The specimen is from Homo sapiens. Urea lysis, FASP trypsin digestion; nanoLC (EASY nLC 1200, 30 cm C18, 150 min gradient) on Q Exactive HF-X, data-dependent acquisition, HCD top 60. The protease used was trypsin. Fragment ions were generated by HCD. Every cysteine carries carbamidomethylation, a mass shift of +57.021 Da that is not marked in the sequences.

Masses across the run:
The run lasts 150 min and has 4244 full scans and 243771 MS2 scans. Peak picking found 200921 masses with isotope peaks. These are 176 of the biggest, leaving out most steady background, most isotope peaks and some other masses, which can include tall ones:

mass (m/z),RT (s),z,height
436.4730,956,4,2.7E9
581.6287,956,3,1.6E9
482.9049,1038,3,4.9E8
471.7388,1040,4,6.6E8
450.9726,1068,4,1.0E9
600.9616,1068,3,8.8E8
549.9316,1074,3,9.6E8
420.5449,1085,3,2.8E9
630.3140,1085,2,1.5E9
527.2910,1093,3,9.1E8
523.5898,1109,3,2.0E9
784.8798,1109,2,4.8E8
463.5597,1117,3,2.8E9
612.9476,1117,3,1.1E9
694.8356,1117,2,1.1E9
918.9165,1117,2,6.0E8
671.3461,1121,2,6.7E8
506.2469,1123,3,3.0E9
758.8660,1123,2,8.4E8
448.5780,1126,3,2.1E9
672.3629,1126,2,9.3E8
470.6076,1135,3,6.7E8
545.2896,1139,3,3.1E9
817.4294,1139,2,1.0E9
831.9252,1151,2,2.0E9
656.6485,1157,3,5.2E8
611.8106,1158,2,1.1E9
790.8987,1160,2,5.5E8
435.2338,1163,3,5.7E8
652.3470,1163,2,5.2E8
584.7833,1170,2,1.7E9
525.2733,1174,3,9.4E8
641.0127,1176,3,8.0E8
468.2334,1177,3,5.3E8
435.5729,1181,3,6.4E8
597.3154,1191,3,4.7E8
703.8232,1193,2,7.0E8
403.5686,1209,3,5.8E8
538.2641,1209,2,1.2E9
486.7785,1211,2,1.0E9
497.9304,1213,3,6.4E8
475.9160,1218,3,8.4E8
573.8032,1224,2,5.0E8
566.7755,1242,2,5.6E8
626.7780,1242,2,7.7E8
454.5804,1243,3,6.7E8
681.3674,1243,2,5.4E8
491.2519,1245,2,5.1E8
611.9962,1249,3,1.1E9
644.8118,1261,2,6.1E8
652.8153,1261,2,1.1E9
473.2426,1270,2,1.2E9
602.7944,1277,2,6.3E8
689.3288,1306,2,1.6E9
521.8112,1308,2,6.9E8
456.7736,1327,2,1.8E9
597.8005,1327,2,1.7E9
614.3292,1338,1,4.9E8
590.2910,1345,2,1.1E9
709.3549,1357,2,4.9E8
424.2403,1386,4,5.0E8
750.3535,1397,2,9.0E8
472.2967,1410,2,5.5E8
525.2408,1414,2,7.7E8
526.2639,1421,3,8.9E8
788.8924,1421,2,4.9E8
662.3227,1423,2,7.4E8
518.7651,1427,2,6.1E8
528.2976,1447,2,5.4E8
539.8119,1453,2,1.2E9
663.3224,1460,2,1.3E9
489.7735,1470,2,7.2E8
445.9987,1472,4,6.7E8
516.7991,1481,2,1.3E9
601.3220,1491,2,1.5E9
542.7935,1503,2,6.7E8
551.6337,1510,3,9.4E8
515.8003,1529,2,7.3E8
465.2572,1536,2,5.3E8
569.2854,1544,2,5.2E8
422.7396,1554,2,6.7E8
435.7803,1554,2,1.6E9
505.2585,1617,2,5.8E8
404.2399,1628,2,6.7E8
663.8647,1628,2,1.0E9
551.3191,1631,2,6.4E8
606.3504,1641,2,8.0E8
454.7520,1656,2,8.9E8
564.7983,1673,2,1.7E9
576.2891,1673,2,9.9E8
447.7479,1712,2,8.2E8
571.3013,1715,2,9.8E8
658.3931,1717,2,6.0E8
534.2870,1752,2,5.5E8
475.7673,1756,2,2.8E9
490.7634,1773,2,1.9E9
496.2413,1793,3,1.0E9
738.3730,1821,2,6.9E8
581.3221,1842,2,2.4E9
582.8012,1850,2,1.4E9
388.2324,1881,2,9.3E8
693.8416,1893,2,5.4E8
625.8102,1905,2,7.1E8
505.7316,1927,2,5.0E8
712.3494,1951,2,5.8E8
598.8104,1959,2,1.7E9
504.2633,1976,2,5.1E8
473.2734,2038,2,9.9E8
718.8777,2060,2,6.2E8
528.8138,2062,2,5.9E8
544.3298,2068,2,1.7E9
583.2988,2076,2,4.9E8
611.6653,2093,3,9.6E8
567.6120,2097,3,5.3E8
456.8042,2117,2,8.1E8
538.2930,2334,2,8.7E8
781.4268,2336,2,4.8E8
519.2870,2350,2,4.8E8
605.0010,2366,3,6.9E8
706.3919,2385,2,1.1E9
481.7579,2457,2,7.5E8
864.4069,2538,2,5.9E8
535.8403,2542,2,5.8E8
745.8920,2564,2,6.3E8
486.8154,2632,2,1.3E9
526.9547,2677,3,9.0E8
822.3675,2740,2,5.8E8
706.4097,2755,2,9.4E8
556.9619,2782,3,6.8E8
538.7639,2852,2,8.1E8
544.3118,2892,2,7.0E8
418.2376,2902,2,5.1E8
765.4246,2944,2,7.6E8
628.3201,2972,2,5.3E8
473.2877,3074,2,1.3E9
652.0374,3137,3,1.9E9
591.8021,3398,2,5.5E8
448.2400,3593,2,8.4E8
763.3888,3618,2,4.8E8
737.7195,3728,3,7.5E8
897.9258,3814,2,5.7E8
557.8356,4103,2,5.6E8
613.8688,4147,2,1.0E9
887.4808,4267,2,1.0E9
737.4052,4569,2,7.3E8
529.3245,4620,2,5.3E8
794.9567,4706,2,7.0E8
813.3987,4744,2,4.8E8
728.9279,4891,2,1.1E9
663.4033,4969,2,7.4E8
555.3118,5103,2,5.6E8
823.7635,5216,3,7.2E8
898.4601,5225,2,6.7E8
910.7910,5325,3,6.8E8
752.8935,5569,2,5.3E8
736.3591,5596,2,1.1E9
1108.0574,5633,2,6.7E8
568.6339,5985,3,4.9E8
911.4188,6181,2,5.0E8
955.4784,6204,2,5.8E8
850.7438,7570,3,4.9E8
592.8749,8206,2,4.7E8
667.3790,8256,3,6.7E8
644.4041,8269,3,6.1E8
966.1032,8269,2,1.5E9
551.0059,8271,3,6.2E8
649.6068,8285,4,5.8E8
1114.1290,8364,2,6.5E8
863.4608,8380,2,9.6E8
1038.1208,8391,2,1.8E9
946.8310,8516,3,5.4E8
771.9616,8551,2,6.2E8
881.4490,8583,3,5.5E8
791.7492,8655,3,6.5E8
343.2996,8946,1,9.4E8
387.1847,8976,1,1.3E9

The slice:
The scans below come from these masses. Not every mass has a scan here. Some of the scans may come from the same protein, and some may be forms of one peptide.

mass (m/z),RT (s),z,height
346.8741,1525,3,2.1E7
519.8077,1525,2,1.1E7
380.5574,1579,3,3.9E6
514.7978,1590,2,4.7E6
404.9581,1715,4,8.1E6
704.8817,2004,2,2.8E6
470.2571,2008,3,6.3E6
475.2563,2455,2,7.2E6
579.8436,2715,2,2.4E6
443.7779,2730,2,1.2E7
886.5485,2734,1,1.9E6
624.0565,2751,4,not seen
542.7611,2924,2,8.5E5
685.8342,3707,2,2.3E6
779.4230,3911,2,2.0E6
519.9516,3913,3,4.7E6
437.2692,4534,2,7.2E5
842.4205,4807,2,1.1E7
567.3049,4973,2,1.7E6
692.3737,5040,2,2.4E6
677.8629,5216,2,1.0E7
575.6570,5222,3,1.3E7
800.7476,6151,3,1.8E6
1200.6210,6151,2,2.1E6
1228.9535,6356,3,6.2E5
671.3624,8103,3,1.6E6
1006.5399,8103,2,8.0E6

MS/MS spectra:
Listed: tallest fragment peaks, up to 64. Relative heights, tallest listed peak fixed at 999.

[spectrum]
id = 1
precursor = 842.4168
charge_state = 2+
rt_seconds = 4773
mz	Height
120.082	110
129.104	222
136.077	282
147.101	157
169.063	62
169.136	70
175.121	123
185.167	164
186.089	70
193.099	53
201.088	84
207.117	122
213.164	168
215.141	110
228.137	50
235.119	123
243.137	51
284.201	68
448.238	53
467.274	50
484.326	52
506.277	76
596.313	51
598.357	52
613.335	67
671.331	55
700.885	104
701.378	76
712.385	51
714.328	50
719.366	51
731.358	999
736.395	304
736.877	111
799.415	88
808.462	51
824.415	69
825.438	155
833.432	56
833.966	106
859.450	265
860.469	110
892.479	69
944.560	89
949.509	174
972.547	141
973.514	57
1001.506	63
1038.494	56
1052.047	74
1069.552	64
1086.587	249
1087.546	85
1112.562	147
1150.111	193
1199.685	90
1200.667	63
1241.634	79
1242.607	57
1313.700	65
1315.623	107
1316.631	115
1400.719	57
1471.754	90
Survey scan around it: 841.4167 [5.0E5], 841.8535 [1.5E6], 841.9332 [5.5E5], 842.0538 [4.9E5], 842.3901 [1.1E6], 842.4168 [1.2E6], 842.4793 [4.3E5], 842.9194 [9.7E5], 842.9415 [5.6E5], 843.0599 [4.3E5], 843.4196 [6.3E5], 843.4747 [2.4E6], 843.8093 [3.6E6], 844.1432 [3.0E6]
Interpreted peaks:
y1: 175.121
y4: 506.277
y6: 736.395
y8: 892.479
y9: 949.509
y10: 1112.562
y11: 1241.634
b2: 243.137
y6-NH3: 719.366
a2: 215.141
imm. F: 120.082
imm. Y: 136.077
What it could be:
1. EIAEEYGGVMVSFPR: high, 99%

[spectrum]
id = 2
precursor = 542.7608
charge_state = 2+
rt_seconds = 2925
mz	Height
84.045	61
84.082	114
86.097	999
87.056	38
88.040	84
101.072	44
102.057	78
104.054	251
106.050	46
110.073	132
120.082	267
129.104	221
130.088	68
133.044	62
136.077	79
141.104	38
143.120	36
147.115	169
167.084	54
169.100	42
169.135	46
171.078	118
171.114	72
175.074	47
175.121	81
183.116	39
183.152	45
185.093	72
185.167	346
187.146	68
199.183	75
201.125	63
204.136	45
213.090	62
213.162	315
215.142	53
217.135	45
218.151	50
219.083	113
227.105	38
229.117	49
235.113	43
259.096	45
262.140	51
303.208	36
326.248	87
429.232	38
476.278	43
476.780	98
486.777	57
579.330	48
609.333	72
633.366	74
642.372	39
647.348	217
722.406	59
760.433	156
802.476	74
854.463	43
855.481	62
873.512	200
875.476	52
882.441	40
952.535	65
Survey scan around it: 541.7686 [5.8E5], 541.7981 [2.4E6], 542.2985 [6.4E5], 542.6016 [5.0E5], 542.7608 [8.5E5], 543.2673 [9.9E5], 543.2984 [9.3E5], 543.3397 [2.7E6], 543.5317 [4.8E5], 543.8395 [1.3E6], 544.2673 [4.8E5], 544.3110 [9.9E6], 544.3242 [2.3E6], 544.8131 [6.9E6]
Interpreted peaks:
y1: 147.115
y2: 262.140
y5: 609.333
y6: 722.406
y7: 882.441
y1-H2O: 129.104
y1-NH3: 130.088
a1: 88.040
a2: 175.074
imm. K-NH3: 84.082
imm. L/I: 86.097
imm. F: 120.082
imm. C(cam): 133.044
What it could be:
1. DSCLSFLDK: fairly high, 85%

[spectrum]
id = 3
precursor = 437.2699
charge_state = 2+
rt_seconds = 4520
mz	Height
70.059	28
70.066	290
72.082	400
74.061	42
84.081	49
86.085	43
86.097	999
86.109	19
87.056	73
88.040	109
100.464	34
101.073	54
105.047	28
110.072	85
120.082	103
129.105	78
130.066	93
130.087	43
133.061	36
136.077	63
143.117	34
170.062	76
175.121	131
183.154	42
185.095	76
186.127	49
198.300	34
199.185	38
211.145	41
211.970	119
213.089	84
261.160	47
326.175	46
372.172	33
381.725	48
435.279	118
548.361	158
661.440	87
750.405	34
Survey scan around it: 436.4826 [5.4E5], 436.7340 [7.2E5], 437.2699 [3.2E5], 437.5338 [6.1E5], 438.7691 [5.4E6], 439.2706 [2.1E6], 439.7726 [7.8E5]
Interpreted peaks:
y1: 175.121
y3: 435.279
y4: 548.361
y5: 661.440
b2: 213.089
b3: 326.175
a2: 185.095
imm. T: 74.061
imm. L/I: 86.097
imm. Q: 101.073
imm. F: 120.082
What it could be:
1. (-17.03)-QTIIFLR: fairly high, 95%

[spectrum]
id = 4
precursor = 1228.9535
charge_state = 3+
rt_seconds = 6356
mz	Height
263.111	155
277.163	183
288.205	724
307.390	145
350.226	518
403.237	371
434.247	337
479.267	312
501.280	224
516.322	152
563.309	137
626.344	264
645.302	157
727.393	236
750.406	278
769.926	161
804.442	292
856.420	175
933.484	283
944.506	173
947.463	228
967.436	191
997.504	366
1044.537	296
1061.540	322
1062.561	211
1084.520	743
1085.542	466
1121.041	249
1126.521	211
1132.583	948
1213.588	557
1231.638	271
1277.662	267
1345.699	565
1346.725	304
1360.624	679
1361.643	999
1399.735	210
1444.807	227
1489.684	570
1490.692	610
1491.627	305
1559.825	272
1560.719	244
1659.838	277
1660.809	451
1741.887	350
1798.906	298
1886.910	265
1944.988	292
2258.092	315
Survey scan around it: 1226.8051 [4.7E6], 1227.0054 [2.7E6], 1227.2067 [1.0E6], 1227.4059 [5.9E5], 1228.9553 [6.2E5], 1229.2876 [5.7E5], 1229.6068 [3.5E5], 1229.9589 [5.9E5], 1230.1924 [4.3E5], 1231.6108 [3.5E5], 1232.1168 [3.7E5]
Interpreted peaks:
y4: 434.247
y7: 804.442
y8: 933.484
y9: 1061.540
y10: 1132.583
y11: 1231.638
y12: 1345.699
y17: 1886.910
b3: 350.226
b4: 479.267
b5: 626.344
b6: 727.393
b7: 856.420
b15: 1741.887
b16: 1798.906
b20++: 1121.041
What it could be:
1. VHIEFTEGEDKITLEGPTEDVNVAQEQIEGMVK: fairly high, 90%

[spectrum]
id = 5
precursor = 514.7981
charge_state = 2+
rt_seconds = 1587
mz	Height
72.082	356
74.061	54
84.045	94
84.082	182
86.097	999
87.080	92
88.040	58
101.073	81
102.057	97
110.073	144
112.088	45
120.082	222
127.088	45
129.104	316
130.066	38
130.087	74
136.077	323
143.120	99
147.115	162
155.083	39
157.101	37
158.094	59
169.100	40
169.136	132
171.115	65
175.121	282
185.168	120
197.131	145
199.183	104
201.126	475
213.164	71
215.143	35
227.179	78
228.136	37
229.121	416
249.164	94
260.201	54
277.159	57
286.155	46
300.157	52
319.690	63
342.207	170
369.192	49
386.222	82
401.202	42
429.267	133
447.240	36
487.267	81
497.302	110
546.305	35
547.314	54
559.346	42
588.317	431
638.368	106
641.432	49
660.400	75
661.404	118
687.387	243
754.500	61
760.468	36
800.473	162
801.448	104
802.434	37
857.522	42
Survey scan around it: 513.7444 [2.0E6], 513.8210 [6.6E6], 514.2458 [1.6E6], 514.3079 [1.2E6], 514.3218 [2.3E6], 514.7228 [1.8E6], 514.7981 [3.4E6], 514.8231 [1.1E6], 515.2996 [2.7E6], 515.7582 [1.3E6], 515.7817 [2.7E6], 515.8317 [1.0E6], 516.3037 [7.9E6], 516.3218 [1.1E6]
Interpreted peaks:
y1: 175.121
y3: 386.222
y4: 487.267
y5: 588.317
y6: 687.387
y7: 800.473
b2: 229.121
b3: 342.207
y1-NH3: 158.094
y3-NH3: 369.192
a1: 88.040
a2: 201.126
int(LV-CO): 185.168
int(IL-CO): 199.183
int(LV): 213.164
int(IL): 227.179
imm. V: 72.082
imm. T: 74.061
imm. L/I: 86.097
imm. R-NH3: 112.088
What it could be:
1. DILVTTPNR: high, 99%

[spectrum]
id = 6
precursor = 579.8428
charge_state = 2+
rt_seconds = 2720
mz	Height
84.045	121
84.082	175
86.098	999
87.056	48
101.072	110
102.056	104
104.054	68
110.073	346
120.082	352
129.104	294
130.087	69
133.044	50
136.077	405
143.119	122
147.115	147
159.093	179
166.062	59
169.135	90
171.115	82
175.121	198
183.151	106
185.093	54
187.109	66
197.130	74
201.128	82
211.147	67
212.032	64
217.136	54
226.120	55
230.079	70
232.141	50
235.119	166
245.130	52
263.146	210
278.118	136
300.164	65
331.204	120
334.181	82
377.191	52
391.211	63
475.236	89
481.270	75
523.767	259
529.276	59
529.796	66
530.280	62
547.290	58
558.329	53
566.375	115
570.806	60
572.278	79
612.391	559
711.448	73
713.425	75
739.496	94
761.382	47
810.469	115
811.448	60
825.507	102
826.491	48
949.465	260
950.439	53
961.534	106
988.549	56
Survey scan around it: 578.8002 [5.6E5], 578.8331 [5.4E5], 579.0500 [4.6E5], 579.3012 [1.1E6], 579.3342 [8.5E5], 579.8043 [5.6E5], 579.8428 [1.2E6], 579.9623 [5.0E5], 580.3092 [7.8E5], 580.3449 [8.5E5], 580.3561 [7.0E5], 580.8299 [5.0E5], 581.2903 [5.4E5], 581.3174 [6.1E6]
Interpreted peaks:
y1: 175.121
y6: 612.391
y7: 711.448
y8: 825.507
y9: 988.549
b2: 171.115
b3: 334.181
b5: 547.290
b5-H2O: 529.276
a2: 143.119
imm. L/I: 86.098
imm. N: 87.056
imm. Y: 136.077
What it could be:
1. GIYNVPVAAVR: high, 98%

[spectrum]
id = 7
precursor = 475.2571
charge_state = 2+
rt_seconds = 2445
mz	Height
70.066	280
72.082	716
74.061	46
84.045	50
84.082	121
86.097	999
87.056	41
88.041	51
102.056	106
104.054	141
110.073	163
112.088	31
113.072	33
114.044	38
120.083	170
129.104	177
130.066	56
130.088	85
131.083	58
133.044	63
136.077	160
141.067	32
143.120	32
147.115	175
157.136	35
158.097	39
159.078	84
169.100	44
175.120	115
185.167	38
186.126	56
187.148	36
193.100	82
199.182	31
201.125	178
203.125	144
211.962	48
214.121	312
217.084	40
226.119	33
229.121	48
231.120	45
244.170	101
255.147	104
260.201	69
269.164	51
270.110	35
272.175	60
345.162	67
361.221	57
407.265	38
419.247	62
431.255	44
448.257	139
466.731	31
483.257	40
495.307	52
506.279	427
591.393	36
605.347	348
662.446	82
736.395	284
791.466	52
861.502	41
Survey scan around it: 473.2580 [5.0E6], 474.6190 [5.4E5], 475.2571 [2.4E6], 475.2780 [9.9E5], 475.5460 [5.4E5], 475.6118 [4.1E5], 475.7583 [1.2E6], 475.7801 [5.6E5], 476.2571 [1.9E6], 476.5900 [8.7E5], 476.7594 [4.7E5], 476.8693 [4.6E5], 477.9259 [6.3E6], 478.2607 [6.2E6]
Relative to scan 1, this peptide measures about 734.32 Da lighter. The peaks in common include scan 1's y1, y4 and y6.
Interpreted peaks:
y1: 175.120
y2: 272.175
y3: 419.247
y4: 506.279
y5: 605.347
y6: 736.395
b3: 214.121
b4: 345.162
y1-NH3: 158.097
y2-NH3: 255.147
a2: 87.056
a3: 186.126
int(VM-CO): 203.125
int(VM): 231.120
imm. P: 70.066
imm. V: 72.082
imm. M: 104.054
imm. R-NH3: 112.088
imm. F: 120.083
What it could be:
1. GGVMVSFPR: high, 99%

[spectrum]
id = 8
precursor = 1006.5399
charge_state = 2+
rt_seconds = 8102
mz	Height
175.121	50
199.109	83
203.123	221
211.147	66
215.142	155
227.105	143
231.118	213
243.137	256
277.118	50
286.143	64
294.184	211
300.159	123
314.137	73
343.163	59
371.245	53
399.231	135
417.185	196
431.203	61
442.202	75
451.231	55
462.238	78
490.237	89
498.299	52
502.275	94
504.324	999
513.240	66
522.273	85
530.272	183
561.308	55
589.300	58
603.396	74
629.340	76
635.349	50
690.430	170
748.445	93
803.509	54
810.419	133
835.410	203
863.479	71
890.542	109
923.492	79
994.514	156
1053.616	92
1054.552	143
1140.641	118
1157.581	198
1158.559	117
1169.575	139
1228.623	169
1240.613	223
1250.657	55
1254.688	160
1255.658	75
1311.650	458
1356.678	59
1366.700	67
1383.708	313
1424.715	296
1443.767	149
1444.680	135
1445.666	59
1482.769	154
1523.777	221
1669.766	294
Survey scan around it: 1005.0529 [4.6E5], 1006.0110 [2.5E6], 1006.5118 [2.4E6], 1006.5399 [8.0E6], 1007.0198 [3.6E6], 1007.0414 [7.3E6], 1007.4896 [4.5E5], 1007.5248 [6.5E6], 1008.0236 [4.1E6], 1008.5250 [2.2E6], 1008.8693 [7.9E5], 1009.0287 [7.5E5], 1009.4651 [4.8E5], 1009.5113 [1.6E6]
Interpreted peaks:
y2: 294.184
y4: 504.324
y5: 603.396
y6: 690.430
y7: 803.509
y8: 890.542
y9: 1053.616
y10: 1140.641
y11: 1254.688
b2: 231.118
b4: 417.185
b5: 530.272
b6: 629.340
y12-NH3: 1366.700
a2: 203.123
a5: 502.275
int(VAD): 286.143
int(ADL): 300.159
int(VEN): 343.163
int(VADL): 399.231
What it could be:
1. MVADLVENSYSISVPIFK: high, 99%
Looks chimeric with: ELVPESQAYMDLLAFER (2+, m/z 1006.01): y1 175.121, b2 243.137, y4 522.273, y6 748.445, y8 994.514, y9 1157.581, y10 1228.623, y11 1356.678

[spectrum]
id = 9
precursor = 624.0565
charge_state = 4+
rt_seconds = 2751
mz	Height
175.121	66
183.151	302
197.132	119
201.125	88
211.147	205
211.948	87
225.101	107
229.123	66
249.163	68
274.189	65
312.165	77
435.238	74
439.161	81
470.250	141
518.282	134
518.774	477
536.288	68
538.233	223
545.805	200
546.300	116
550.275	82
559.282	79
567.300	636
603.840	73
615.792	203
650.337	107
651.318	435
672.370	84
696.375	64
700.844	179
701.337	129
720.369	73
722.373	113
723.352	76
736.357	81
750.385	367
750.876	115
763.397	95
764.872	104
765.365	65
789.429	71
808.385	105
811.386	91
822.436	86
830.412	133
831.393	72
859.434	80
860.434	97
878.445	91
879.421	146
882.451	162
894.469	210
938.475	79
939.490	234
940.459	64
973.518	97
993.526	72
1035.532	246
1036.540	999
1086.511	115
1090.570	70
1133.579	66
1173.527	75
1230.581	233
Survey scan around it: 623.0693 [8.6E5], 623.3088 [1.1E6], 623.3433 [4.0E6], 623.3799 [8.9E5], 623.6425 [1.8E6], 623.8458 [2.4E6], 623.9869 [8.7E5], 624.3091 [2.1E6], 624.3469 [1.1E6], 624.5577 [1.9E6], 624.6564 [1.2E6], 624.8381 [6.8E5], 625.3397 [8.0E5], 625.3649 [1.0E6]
Interpreted peaks: no assignments
What it could be: unidentified

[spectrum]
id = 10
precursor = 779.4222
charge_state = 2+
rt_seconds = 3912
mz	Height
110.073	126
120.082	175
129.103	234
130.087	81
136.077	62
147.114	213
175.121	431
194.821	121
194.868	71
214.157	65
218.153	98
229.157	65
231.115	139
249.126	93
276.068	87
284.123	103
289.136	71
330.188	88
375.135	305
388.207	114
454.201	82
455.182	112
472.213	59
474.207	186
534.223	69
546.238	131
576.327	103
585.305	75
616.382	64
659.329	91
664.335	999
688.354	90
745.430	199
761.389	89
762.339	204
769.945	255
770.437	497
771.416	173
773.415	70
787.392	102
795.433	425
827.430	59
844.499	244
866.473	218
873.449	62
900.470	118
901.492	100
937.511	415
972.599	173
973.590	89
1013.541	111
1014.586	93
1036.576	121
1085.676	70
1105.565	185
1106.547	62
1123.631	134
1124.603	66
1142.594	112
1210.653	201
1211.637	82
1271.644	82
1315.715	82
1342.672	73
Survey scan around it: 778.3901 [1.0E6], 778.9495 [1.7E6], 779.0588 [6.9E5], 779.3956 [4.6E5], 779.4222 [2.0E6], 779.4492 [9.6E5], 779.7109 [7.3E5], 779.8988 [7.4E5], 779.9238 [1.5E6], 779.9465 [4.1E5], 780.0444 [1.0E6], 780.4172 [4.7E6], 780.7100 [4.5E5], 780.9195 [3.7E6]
Interpreted peaks:
y1: 175.121
y6: 795.433
y7: 866.473
y8: 937.511
y9: 1036.576
y11: 1210.653
b2: 249.126
b2-H2O: 231.115
b3-H2O: 330.188
imm. H: 110.073
imm. F: 120.082
What it could be:
1. FTVSSVAAPSWLHR: high, 99%

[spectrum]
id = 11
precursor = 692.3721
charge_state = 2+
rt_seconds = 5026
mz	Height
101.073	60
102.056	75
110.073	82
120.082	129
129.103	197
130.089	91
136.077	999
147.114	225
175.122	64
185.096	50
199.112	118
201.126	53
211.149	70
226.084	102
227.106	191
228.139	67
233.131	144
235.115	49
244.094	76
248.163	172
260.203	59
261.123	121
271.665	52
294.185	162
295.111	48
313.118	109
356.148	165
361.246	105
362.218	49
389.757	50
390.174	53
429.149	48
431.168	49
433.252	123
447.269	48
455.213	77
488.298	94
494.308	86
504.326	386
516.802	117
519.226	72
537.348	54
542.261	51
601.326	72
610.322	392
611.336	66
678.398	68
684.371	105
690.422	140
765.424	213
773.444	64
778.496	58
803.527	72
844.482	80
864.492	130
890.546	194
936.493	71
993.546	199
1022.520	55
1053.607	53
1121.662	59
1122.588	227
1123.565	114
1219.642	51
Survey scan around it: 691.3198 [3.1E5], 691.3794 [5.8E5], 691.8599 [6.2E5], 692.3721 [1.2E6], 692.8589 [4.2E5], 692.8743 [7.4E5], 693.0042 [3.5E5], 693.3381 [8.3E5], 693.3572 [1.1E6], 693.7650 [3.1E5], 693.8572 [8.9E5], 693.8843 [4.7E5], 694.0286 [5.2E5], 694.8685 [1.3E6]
Compared with scan 8, this peptide measures about 628.34 Da lighter. Shared peaks include that scan's y2, y4, y6, y8 and y9.
Interpreted peaks:
y1: 147.114
y2: 294.185
y4: 504.326
y6: 690.422
y8: 890.546
y9: 1053.607
b2: 244.094
y1-H2O: 129.103
y1-NH3: 130.089
b2-H2O: 226.084
b3-H2O: 313.118
a1: 102.056
imm. F: 120.082
imm. Y: 136.077
What it could be:
1. ENSYSISVPIFK: high, 99%

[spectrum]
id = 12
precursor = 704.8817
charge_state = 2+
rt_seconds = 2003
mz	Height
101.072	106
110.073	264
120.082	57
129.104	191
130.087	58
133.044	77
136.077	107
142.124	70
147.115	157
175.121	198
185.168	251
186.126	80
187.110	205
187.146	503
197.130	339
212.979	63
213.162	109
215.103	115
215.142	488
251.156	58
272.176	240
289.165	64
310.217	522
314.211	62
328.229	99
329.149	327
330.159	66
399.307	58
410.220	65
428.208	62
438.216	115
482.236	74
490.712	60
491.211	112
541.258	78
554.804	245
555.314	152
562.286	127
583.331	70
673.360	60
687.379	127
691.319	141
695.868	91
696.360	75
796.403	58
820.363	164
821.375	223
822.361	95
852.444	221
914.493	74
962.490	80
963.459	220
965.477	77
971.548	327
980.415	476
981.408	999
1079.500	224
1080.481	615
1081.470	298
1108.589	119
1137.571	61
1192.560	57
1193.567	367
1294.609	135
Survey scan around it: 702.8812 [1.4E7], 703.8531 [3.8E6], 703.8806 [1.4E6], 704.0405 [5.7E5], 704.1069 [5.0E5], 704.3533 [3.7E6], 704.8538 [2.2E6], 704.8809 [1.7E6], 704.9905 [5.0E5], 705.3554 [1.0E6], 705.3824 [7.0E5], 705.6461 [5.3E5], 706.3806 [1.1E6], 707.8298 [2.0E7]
Interpreted peaks:
y1: 175.121
y2: 272.176
y9: 971.548
y10: 1108.589
y10++: 554.804
b5: 438.216
b12: 1137.571
a5: 410.220
precursor-H2O++: 695.868
precursor-NH3++: 696.360
imm. H: 110.073
What it could be:
1. GSGVHGGLMVLEPR: fairly high, 90%

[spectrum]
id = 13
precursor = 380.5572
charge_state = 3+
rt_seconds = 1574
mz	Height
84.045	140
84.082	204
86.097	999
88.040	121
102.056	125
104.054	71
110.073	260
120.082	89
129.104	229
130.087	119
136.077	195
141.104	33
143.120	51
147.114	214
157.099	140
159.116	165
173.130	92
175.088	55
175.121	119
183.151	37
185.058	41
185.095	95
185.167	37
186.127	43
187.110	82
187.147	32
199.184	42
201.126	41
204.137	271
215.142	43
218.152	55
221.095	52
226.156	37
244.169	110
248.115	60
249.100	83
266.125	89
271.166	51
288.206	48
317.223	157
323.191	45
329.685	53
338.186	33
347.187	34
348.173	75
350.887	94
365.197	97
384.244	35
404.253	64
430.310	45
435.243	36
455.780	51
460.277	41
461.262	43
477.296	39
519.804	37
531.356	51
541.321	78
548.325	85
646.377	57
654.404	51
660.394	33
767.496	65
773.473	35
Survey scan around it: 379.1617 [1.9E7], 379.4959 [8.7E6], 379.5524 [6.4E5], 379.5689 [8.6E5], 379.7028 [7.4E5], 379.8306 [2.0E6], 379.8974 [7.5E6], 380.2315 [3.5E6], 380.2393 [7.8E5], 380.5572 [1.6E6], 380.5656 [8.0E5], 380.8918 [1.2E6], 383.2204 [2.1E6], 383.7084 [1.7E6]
Interpreted peaks:
y1: 147.114
y2: 218.152
y5: 531.356
y6: 660.394
y7: 773.473
y8++: 455.780
y10++: 519.804
y1-H2O: 129.104
y1-NH3: 130.087
y2-NH3: 201.126
b4-H2O++: 175.088
int(GAH): 266.125
imm. E-H2O: 84.045
imm. K-NH3: 84.082
imm. L/I: 86.097
imm. E: 102.056
imm. H: 110.073
What it could be:
1. TGAHLELSLAK: fairly high, 95%

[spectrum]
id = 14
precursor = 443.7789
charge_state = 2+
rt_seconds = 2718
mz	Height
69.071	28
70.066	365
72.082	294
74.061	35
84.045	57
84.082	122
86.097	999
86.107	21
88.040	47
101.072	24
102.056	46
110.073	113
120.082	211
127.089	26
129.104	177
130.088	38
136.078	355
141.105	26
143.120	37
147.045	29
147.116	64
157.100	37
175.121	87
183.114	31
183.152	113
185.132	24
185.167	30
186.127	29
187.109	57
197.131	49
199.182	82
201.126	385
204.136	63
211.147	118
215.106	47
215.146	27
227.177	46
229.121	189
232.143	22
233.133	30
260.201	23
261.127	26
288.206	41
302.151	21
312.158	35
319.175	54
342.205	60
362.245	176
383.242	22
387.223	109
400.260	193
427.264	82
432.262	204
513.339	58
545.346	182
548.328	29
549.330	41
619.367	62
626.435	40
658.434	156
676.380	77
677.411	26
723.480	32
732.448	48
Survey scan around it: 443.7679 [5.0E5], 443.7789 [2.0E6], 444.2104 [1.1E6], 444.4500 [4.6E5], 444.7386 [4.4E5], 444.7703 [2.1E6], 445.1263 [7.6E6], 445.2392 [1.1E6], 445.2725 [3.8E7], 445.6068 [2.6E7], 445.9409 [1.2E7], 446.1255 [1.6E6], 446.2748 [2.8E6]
Interpreted peaks:
y1: 175.121
y2: 232.143
y3: 319.175
y4: 432.262
y5: 545.346
y6: 658.434
b2: 229.121
b3: 342.205
y3-NH3: 302.151
a1: 88.040
a2: 201.126
imm. L/I: 86.097
What it could be:
1. DIIIISGR: high, 99%

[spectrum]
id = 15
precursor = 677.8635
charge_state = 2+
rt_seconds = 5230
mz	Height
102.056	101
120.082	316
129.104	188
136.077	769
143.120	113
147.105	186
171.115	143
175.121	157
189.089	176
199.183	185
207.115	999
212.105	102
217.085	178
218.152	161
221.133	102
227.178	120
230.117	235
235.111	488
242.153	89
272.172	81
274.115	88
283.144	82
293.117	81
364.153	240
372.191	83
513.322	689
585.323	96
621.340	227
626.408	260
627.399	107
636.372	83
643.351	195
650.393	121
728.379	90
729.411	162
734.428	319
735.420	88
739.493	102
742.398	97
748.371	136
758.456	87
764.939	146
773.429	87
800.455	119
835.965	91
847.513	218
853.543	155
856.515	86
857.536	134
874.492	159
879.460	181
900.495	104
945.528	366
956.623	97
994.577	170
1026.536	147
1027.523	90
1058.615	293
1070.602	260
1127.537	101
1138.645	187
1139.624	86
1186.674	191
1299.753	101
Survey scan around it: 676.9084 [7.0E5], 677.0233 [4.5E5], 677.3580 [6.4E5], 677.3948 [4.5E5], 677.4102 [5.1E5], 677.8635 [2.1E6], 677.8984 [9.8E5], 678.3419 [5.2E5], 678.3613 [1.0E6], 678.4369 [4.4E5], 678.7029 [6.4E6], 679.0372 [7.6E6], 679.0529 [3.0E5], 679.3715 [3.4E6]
Interpreted peaks:
y1: 175.121
y5: 643.351
y6: 742.398
y7: 879.460
y8: 1026.536
b2: 230.117
b2-H2O: 212.105
imm. E: 102.056
imm. F: 120.082
What it could be:
1. TQVFHVPLEER: low, 60%

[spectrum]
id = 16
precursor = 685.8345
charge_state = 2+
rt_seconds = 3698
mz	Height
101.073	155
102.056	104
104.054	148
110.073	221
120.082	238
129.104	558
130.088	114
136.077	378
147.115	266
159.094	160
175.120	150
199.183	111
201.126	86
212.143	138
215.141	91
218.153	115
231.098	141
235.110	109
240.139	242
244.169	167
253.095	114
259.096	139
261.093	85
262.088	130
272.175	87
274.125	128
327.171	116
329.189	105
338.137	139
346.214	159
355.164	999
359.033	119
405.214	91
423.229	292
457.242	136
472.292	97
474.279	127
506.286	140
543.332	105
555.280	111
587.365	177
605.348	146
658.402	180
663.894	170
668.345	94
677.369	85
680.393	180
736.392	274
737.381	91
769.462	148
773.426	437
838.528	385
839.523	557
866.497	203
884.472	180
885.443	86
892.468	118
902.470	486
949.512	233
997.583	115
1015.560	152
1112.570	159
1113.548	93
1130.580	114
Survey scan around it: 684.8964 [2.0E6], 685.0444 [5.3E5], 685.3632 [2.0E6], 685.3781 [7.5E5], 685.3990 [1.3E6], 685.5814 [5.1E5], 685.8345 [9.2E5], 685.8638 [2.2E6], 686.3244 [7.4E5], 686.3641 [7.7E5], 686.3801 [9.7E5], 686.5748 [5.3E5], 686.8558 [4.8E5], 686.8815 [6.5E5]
Compared with scan 1, this peptide measures about 313.16 Da lighter. Shared peaks include that scan's y1, y6, y9 and y10.
Interpreted peaks:
y1: 175.120
y2: 272.175
y5: 605.348
y6: 736.392
y9: 949.512
y10: 1112.570
b2: 259.096
a1: 102.056
a2: 231.098
imm. M: 104.054
imm. F: 120.082
imm. Y: 136.077
What it could be:
1. EEYGGVMVSFPR: fairly high, 90%

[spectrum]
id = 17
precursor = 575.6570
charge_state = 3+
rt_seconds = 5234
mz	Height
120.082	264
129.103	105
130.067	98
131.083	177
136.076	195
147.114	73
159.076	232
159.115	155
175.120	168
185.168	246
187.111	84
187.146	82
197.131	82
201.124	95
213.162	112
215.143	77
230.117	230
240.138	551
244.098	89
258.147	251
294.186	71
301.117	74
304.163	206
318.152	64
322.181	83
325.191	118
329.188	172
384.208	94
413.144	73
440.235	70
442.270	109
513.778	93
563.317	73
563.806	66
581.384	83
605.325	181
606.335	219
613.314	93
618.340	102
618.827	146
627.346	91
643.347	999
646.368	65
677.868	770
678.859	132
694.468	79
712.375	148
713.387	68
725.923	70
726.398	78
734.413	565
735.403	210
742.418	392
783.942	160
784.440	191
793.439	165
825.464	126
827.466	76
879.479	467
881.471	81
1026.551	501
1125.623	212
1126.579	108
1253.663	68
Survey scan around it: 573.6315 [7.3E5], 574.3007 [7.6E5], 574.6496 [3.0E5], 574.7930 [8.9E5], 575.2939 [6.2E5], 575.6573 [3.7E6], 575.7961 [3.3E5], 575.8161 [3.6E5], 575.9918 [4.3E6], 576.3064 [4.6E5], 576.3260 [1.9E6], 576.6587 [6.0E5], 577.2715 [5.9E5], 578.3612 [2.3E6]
Interpreted peaks:
y1: 175.120
y2: 304.163
y5: 643.347
y5++: 322.181
y6: 742.418
y7: 879.479
y7++: 440.235
y8: 1026.551
y8++: 513.778
y9: 1125.623
y9++: 563.317
y10: 1253.663
y10++: 627.346
y11++: 677.868
y12++: 734.413
y13++: 783.942
y14++: 827.466
b2: 159.076
b3: 258.147
y10-H2O++: 618.340
y10-NH3++: 618.827
b3-H2O: 240.138
a2: 131.083
int(SV-CO): 159.115
int(VI-CO): 185.168
int(SV): 187.111
int(IT-CO): 187.146
int(VP): 197.131
int(VI): 213.162
int(IT): 215.143
int(TQ): 230.117
int(TQV): 329.188
int(VFH): 384.208
int(VITQ): 442.270
imm. F: 120.082
y13++ 13C: 784.440
What it could be:
1. ASVITQVFHVPLEER: high, 99%

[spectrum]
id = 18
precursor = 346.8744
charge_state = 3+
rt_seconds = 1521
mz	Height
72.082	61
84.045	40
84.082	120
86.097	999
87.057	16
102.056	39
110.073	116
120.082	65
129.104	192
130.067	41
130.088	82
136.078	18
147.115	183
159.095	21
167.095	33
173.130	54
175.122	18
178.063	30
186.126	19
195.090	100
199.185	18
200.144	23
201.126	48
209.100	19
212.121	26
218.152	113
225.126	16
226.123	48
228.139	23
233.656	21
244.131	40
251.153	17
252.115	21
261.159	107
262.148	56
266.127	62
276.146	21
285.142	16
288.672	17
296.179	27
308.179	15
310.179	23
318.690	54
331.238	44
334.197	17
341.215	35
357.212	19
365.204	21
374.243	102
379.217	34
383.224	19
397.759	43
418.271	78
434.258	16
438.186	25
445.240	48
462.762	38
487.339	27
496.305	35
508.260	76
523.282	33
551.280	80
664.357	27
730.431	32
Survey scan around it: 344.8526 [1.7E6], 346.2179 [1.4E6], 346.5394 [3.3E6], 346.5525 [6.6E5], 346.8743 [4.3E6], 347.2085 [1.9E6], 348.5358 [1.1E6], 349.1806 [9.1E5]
Interpreted peaks:
y1: 147.115
y2: 218.152
y3: 331.238
y4: 418.271
b3: 266.127
b4: 379.217
b5: 508.260
y1-H2O: 129.104
y1-NH3: 130.088
y2-NH3: 201.126
int(HL): 251.153
imm. E-H2O: 84.045
imm. K-NH3: 84.082
imm. L/I: 86.097
imm. E: 102.056
imm. H: 110.073
What it could be:
1. GAHLELSLAK: high, 98%

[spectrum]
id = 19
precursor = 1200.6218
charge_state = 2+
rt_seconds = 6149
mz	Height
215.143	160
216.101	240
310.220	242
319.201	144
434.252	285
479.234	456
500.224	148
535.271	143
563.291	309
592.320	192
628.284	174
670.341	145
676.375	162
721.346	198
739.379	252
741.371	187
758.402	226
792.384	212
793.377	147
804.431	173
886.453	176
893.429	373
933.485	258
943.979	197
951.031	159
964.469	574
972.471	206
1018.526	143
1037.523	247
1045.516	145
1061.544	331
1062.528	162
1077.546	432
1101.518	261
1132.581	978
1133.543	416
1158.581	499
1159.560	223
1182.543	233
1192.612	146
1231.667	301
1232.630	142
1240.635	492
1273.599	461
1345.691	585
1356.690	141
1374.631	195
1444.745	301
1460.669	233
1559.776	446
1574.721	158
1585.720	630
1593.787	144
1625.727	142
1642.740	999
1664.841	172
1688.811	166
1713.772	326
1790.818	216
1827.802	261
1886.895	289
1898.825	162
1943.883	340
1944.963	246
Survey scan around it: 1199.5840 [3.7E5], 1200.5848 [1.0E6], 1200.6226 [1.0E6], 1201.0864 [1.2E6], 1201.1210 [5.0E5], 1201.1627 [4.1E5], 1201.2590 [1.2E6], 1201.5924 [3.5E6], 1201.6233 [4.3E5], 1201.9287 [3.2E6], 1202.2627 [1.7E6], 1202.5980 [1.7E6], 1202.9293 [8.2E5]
Relative to scan 4, the neutral mass is about 1284.61 Da lighter. Recurring here: that scan's y4, y7, y8, y9, y10, y12 and y17.
Interpreted peaks:
y4: 434.252
y5: 563.291
y6: 676.375
y7: 804.431
y8: 933.485
y9: 1061.544
y10: 1132.581
y11: 1231.667
y12: 1345.691
y13: 1444.745
y14: 1559.776
y15: 1688.811
y17: 1886.895
y17++: 943.979
y18++: 972.471
b2: 215.143
y16-H2O++: 886.453
b3-H2O: 310.220
b10-H2O: 1037.523
What it could be:
1. ITLEGPTEDVNVAQEQIEGMVK: high, 99%
Looks chimeric with: TNVANFPGHSGPITSIAFSENGYYLATAADDSSVK (3+, m/z 1201.26): b2 216.101, y7 721.346, y8 792.384, y9 893.429, y10 964.469, y11 1077.546, y17 1790.818

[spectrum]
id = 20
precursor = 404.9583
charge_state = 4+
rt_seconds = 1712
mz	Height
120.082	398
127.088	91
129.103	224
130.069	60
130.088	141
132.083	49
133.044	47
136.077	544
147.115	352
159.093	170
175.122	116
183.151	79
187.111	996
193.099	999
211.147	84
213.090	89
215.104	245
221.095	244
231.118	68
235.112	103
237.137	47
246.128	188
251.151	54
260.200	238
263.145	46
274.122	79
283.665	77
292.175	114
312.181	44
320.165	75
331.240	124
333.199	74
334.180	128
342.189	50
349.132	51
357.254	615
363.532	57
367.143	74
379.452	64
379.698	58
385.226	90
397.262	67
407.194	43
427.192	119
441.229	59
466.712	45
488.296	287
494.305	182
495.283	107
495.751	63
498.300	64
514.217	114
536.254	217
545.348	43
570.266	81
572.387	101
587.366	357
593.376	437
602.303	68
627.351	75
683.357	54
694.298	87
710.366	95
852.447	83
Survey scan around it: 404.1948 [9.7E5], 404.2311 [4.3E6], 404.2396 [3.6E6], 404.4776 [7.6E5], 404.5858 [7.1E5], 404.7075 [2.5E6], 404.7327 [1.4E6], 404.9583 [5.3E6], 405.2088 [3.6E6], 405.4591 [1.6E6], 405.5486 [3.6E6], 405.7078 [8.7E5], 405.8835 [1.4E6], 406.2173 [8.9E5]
Interpreted peaks:
y1: 175.122
y2: 312.181
y3: 441.229
y4: 570.266
y5: 683.357
b3: 385.226
b4: 498.300
b5: 627.351
b2-NH3++: 127.088
imm. F: 120.082
imm. C(cam): 133.044
What it could be:
1. IRDLEFCLEEHR: fairly high, 90%

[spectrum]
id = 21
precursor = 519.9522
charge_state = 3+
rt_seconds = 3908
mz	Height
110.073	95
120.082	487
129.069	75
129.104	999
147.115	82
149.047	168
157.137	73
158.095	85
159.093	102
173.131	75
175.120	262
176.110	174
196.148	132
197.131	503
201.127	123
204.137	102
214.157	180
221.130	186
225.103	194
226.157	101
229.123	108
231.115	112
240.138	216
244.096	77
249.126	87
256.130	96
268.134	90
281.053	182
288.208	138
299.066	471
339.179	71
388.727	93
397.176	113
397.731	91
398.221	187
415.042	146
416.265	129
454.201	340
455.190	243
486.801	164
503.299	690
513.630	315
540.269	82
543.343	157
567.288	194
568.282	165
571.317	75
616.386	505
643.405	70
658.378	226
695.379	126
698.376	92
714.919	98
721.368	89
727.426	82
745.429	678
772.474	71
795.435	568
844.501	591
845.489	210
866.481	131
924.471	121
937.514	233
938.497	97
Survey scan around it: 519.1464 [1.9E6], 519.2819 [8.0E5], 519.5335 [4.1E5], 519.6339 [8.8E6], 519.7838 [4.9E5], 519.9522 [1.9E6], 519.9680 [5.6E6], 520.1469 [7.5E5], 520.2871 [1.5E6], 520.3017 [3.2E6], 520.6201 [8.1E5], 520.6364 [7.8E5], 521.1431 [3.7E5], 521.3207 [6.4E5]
The same neutral mass as scan 10, in a different charge state and at about the same time. Recurring here: that scan's b2, y1, y6, y7 and y8.
Interpreted peaks:
y1: 175.120
y5: 698.376
y6: 795.435
y6++: 398.221
y7: 866.481
y8: 937.514
b2: 249.126
y1-NH3: 158.095
b2-H2O: 231.115
a2: 221.130
imm. H: 110.073
imm. F: 120.082
imm. W: 159.093
What it could be:
1. FTVSSVAAPSWLHR: medium, 80%

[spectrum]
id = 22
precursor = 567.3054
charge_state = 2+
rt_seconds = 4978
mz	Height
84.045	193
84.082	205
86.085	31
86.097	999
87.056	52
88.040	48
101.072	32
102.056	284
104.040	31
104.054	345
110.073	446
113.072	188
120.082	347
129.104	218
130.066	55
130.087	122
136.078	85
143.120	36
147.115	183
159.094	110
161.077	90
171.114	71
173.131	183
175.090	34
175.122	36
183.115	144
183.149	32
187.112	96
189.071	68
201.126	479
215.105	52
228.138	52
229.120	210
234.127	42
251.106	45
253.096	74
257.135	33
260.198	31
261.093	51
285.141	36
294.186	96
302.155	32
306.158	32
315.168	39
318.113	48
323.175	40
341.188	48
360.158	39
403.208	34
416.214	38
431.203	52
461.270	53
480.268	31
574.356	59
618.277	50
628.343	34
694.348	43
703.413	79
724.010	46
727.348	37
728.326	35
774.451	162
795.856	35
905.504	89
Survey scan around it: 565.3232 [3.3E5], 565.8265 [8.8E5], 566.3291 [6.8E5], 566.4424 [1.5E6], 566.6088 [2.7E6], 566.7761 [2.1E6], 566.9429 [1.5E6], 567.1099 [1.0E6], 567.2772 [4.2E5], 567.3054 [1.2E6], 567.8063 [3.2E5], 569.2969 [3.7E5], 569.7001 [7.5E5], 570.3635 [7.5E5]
Interpreted peaks:
y1: 147.115
y2: 260.198
y4: 461.270
y5: 574.356
y6: 703.413
y7: 774.451
b2: 229.120
b3: 360.158
b4: 431.203
y1-H2O: 129.104
y1-NH3: 130.087
a1: 88.040
a2: 201.126
int(ISN): 315.168
imm. E-H2O: 84.045
imm. K-NH3: 84.082
imm. L/I: 86.097
imm. N: 87.056
imm. E: 102.056
imm. M: 104.054
What it could be:
1. DLMAEISNLK: high, 99%

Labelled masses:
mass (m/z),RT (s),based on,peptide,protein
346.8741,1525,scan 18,GAHLELSLAK,HDLBP
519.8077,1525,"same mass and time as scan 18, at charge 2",GAHLELSLAK,HDLBP
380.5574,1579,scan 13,TGAHLELSLAK,HDLBP
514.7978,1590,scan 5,DILVTTPNR,DDX52
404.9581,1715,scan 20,IRDLEFCLEEHR,PPFIBP1
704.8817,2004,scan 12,GSGVHGGLMVLEPR,PPFIBP1
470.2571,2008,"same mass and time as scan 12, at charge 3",GSGVHGGLMVLEPR,PPFIBP1
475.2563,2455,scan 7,GGVMVSFPR,HDLBP
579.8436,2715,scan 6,GIYNVPVAAVR,MRPL23
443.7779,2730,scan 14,DIIIISGR,HDLBP
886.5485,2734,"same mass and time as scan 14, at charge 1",DIIIISGR,HDLBP
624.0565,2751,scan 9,unlabelled,-
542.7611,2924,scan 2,DSCLSFLDK,IRAK3
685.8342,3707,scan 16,EEYGGVMVSFPR,HDLBP
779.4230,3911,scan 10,FTVSSVAAPSWLHR,HDLBP
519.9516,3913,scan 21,FTVSSVAAPSWLHR (uncertain),"HDLBP, if the peptide is right"
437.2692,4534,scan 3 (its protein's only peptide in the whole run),(-17.03)-QTIIFLR,GPR39 (rests on one peptide)
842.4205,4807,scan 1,EIAEEYGGVMVSFPR,HDLBP
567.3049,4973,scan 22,DLMAEISNLK,PPFIBP1
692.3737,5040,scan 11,ENSYSISVPIFK,HDLBP
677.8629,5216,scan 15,TQVFHVPLEER (uncertain),"HDLBP, if the peptide is right"
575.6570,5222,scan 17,ASVITQVFHVPLEER,HDLBP
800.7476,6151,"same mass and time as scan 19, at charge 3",ITLEGPTEDVNVAQEQIEGMVK,HDLBP
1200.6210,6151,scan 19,ITLEGPTEDVNVAQEQIEGMVK,HDLBP
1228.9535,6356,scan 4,VHIEFTEGEDKITLEGPTEDVNVAQEQIEGMVK,HDLBP
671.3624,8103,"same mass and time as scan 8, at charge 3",MVADLVENSYSISVPIFK,HDLBP
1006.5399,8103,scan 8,MVADLVENSYSISVPIFK,HDLBP

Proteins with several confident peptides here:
- Scans 1, 4, 7, 8, 10, 11, 13, 14, 16, 17, 18 and 19: 12 peptides of Vigilin (HDLBP, Q00341). These scans cover residues 73-87, 111-121, 364-377, 397-429, 573-590, 825-839 and 949-956 of its 1268 residues. Scans 15 and 21 may belong here too.
- Scans 12, 20 and 22: 3 peptides of Liprin-beta-1 (PPFIBP1, Q86W92). These scans cover residues 134-145, 171-180 and 830-843 of its 1011 residues.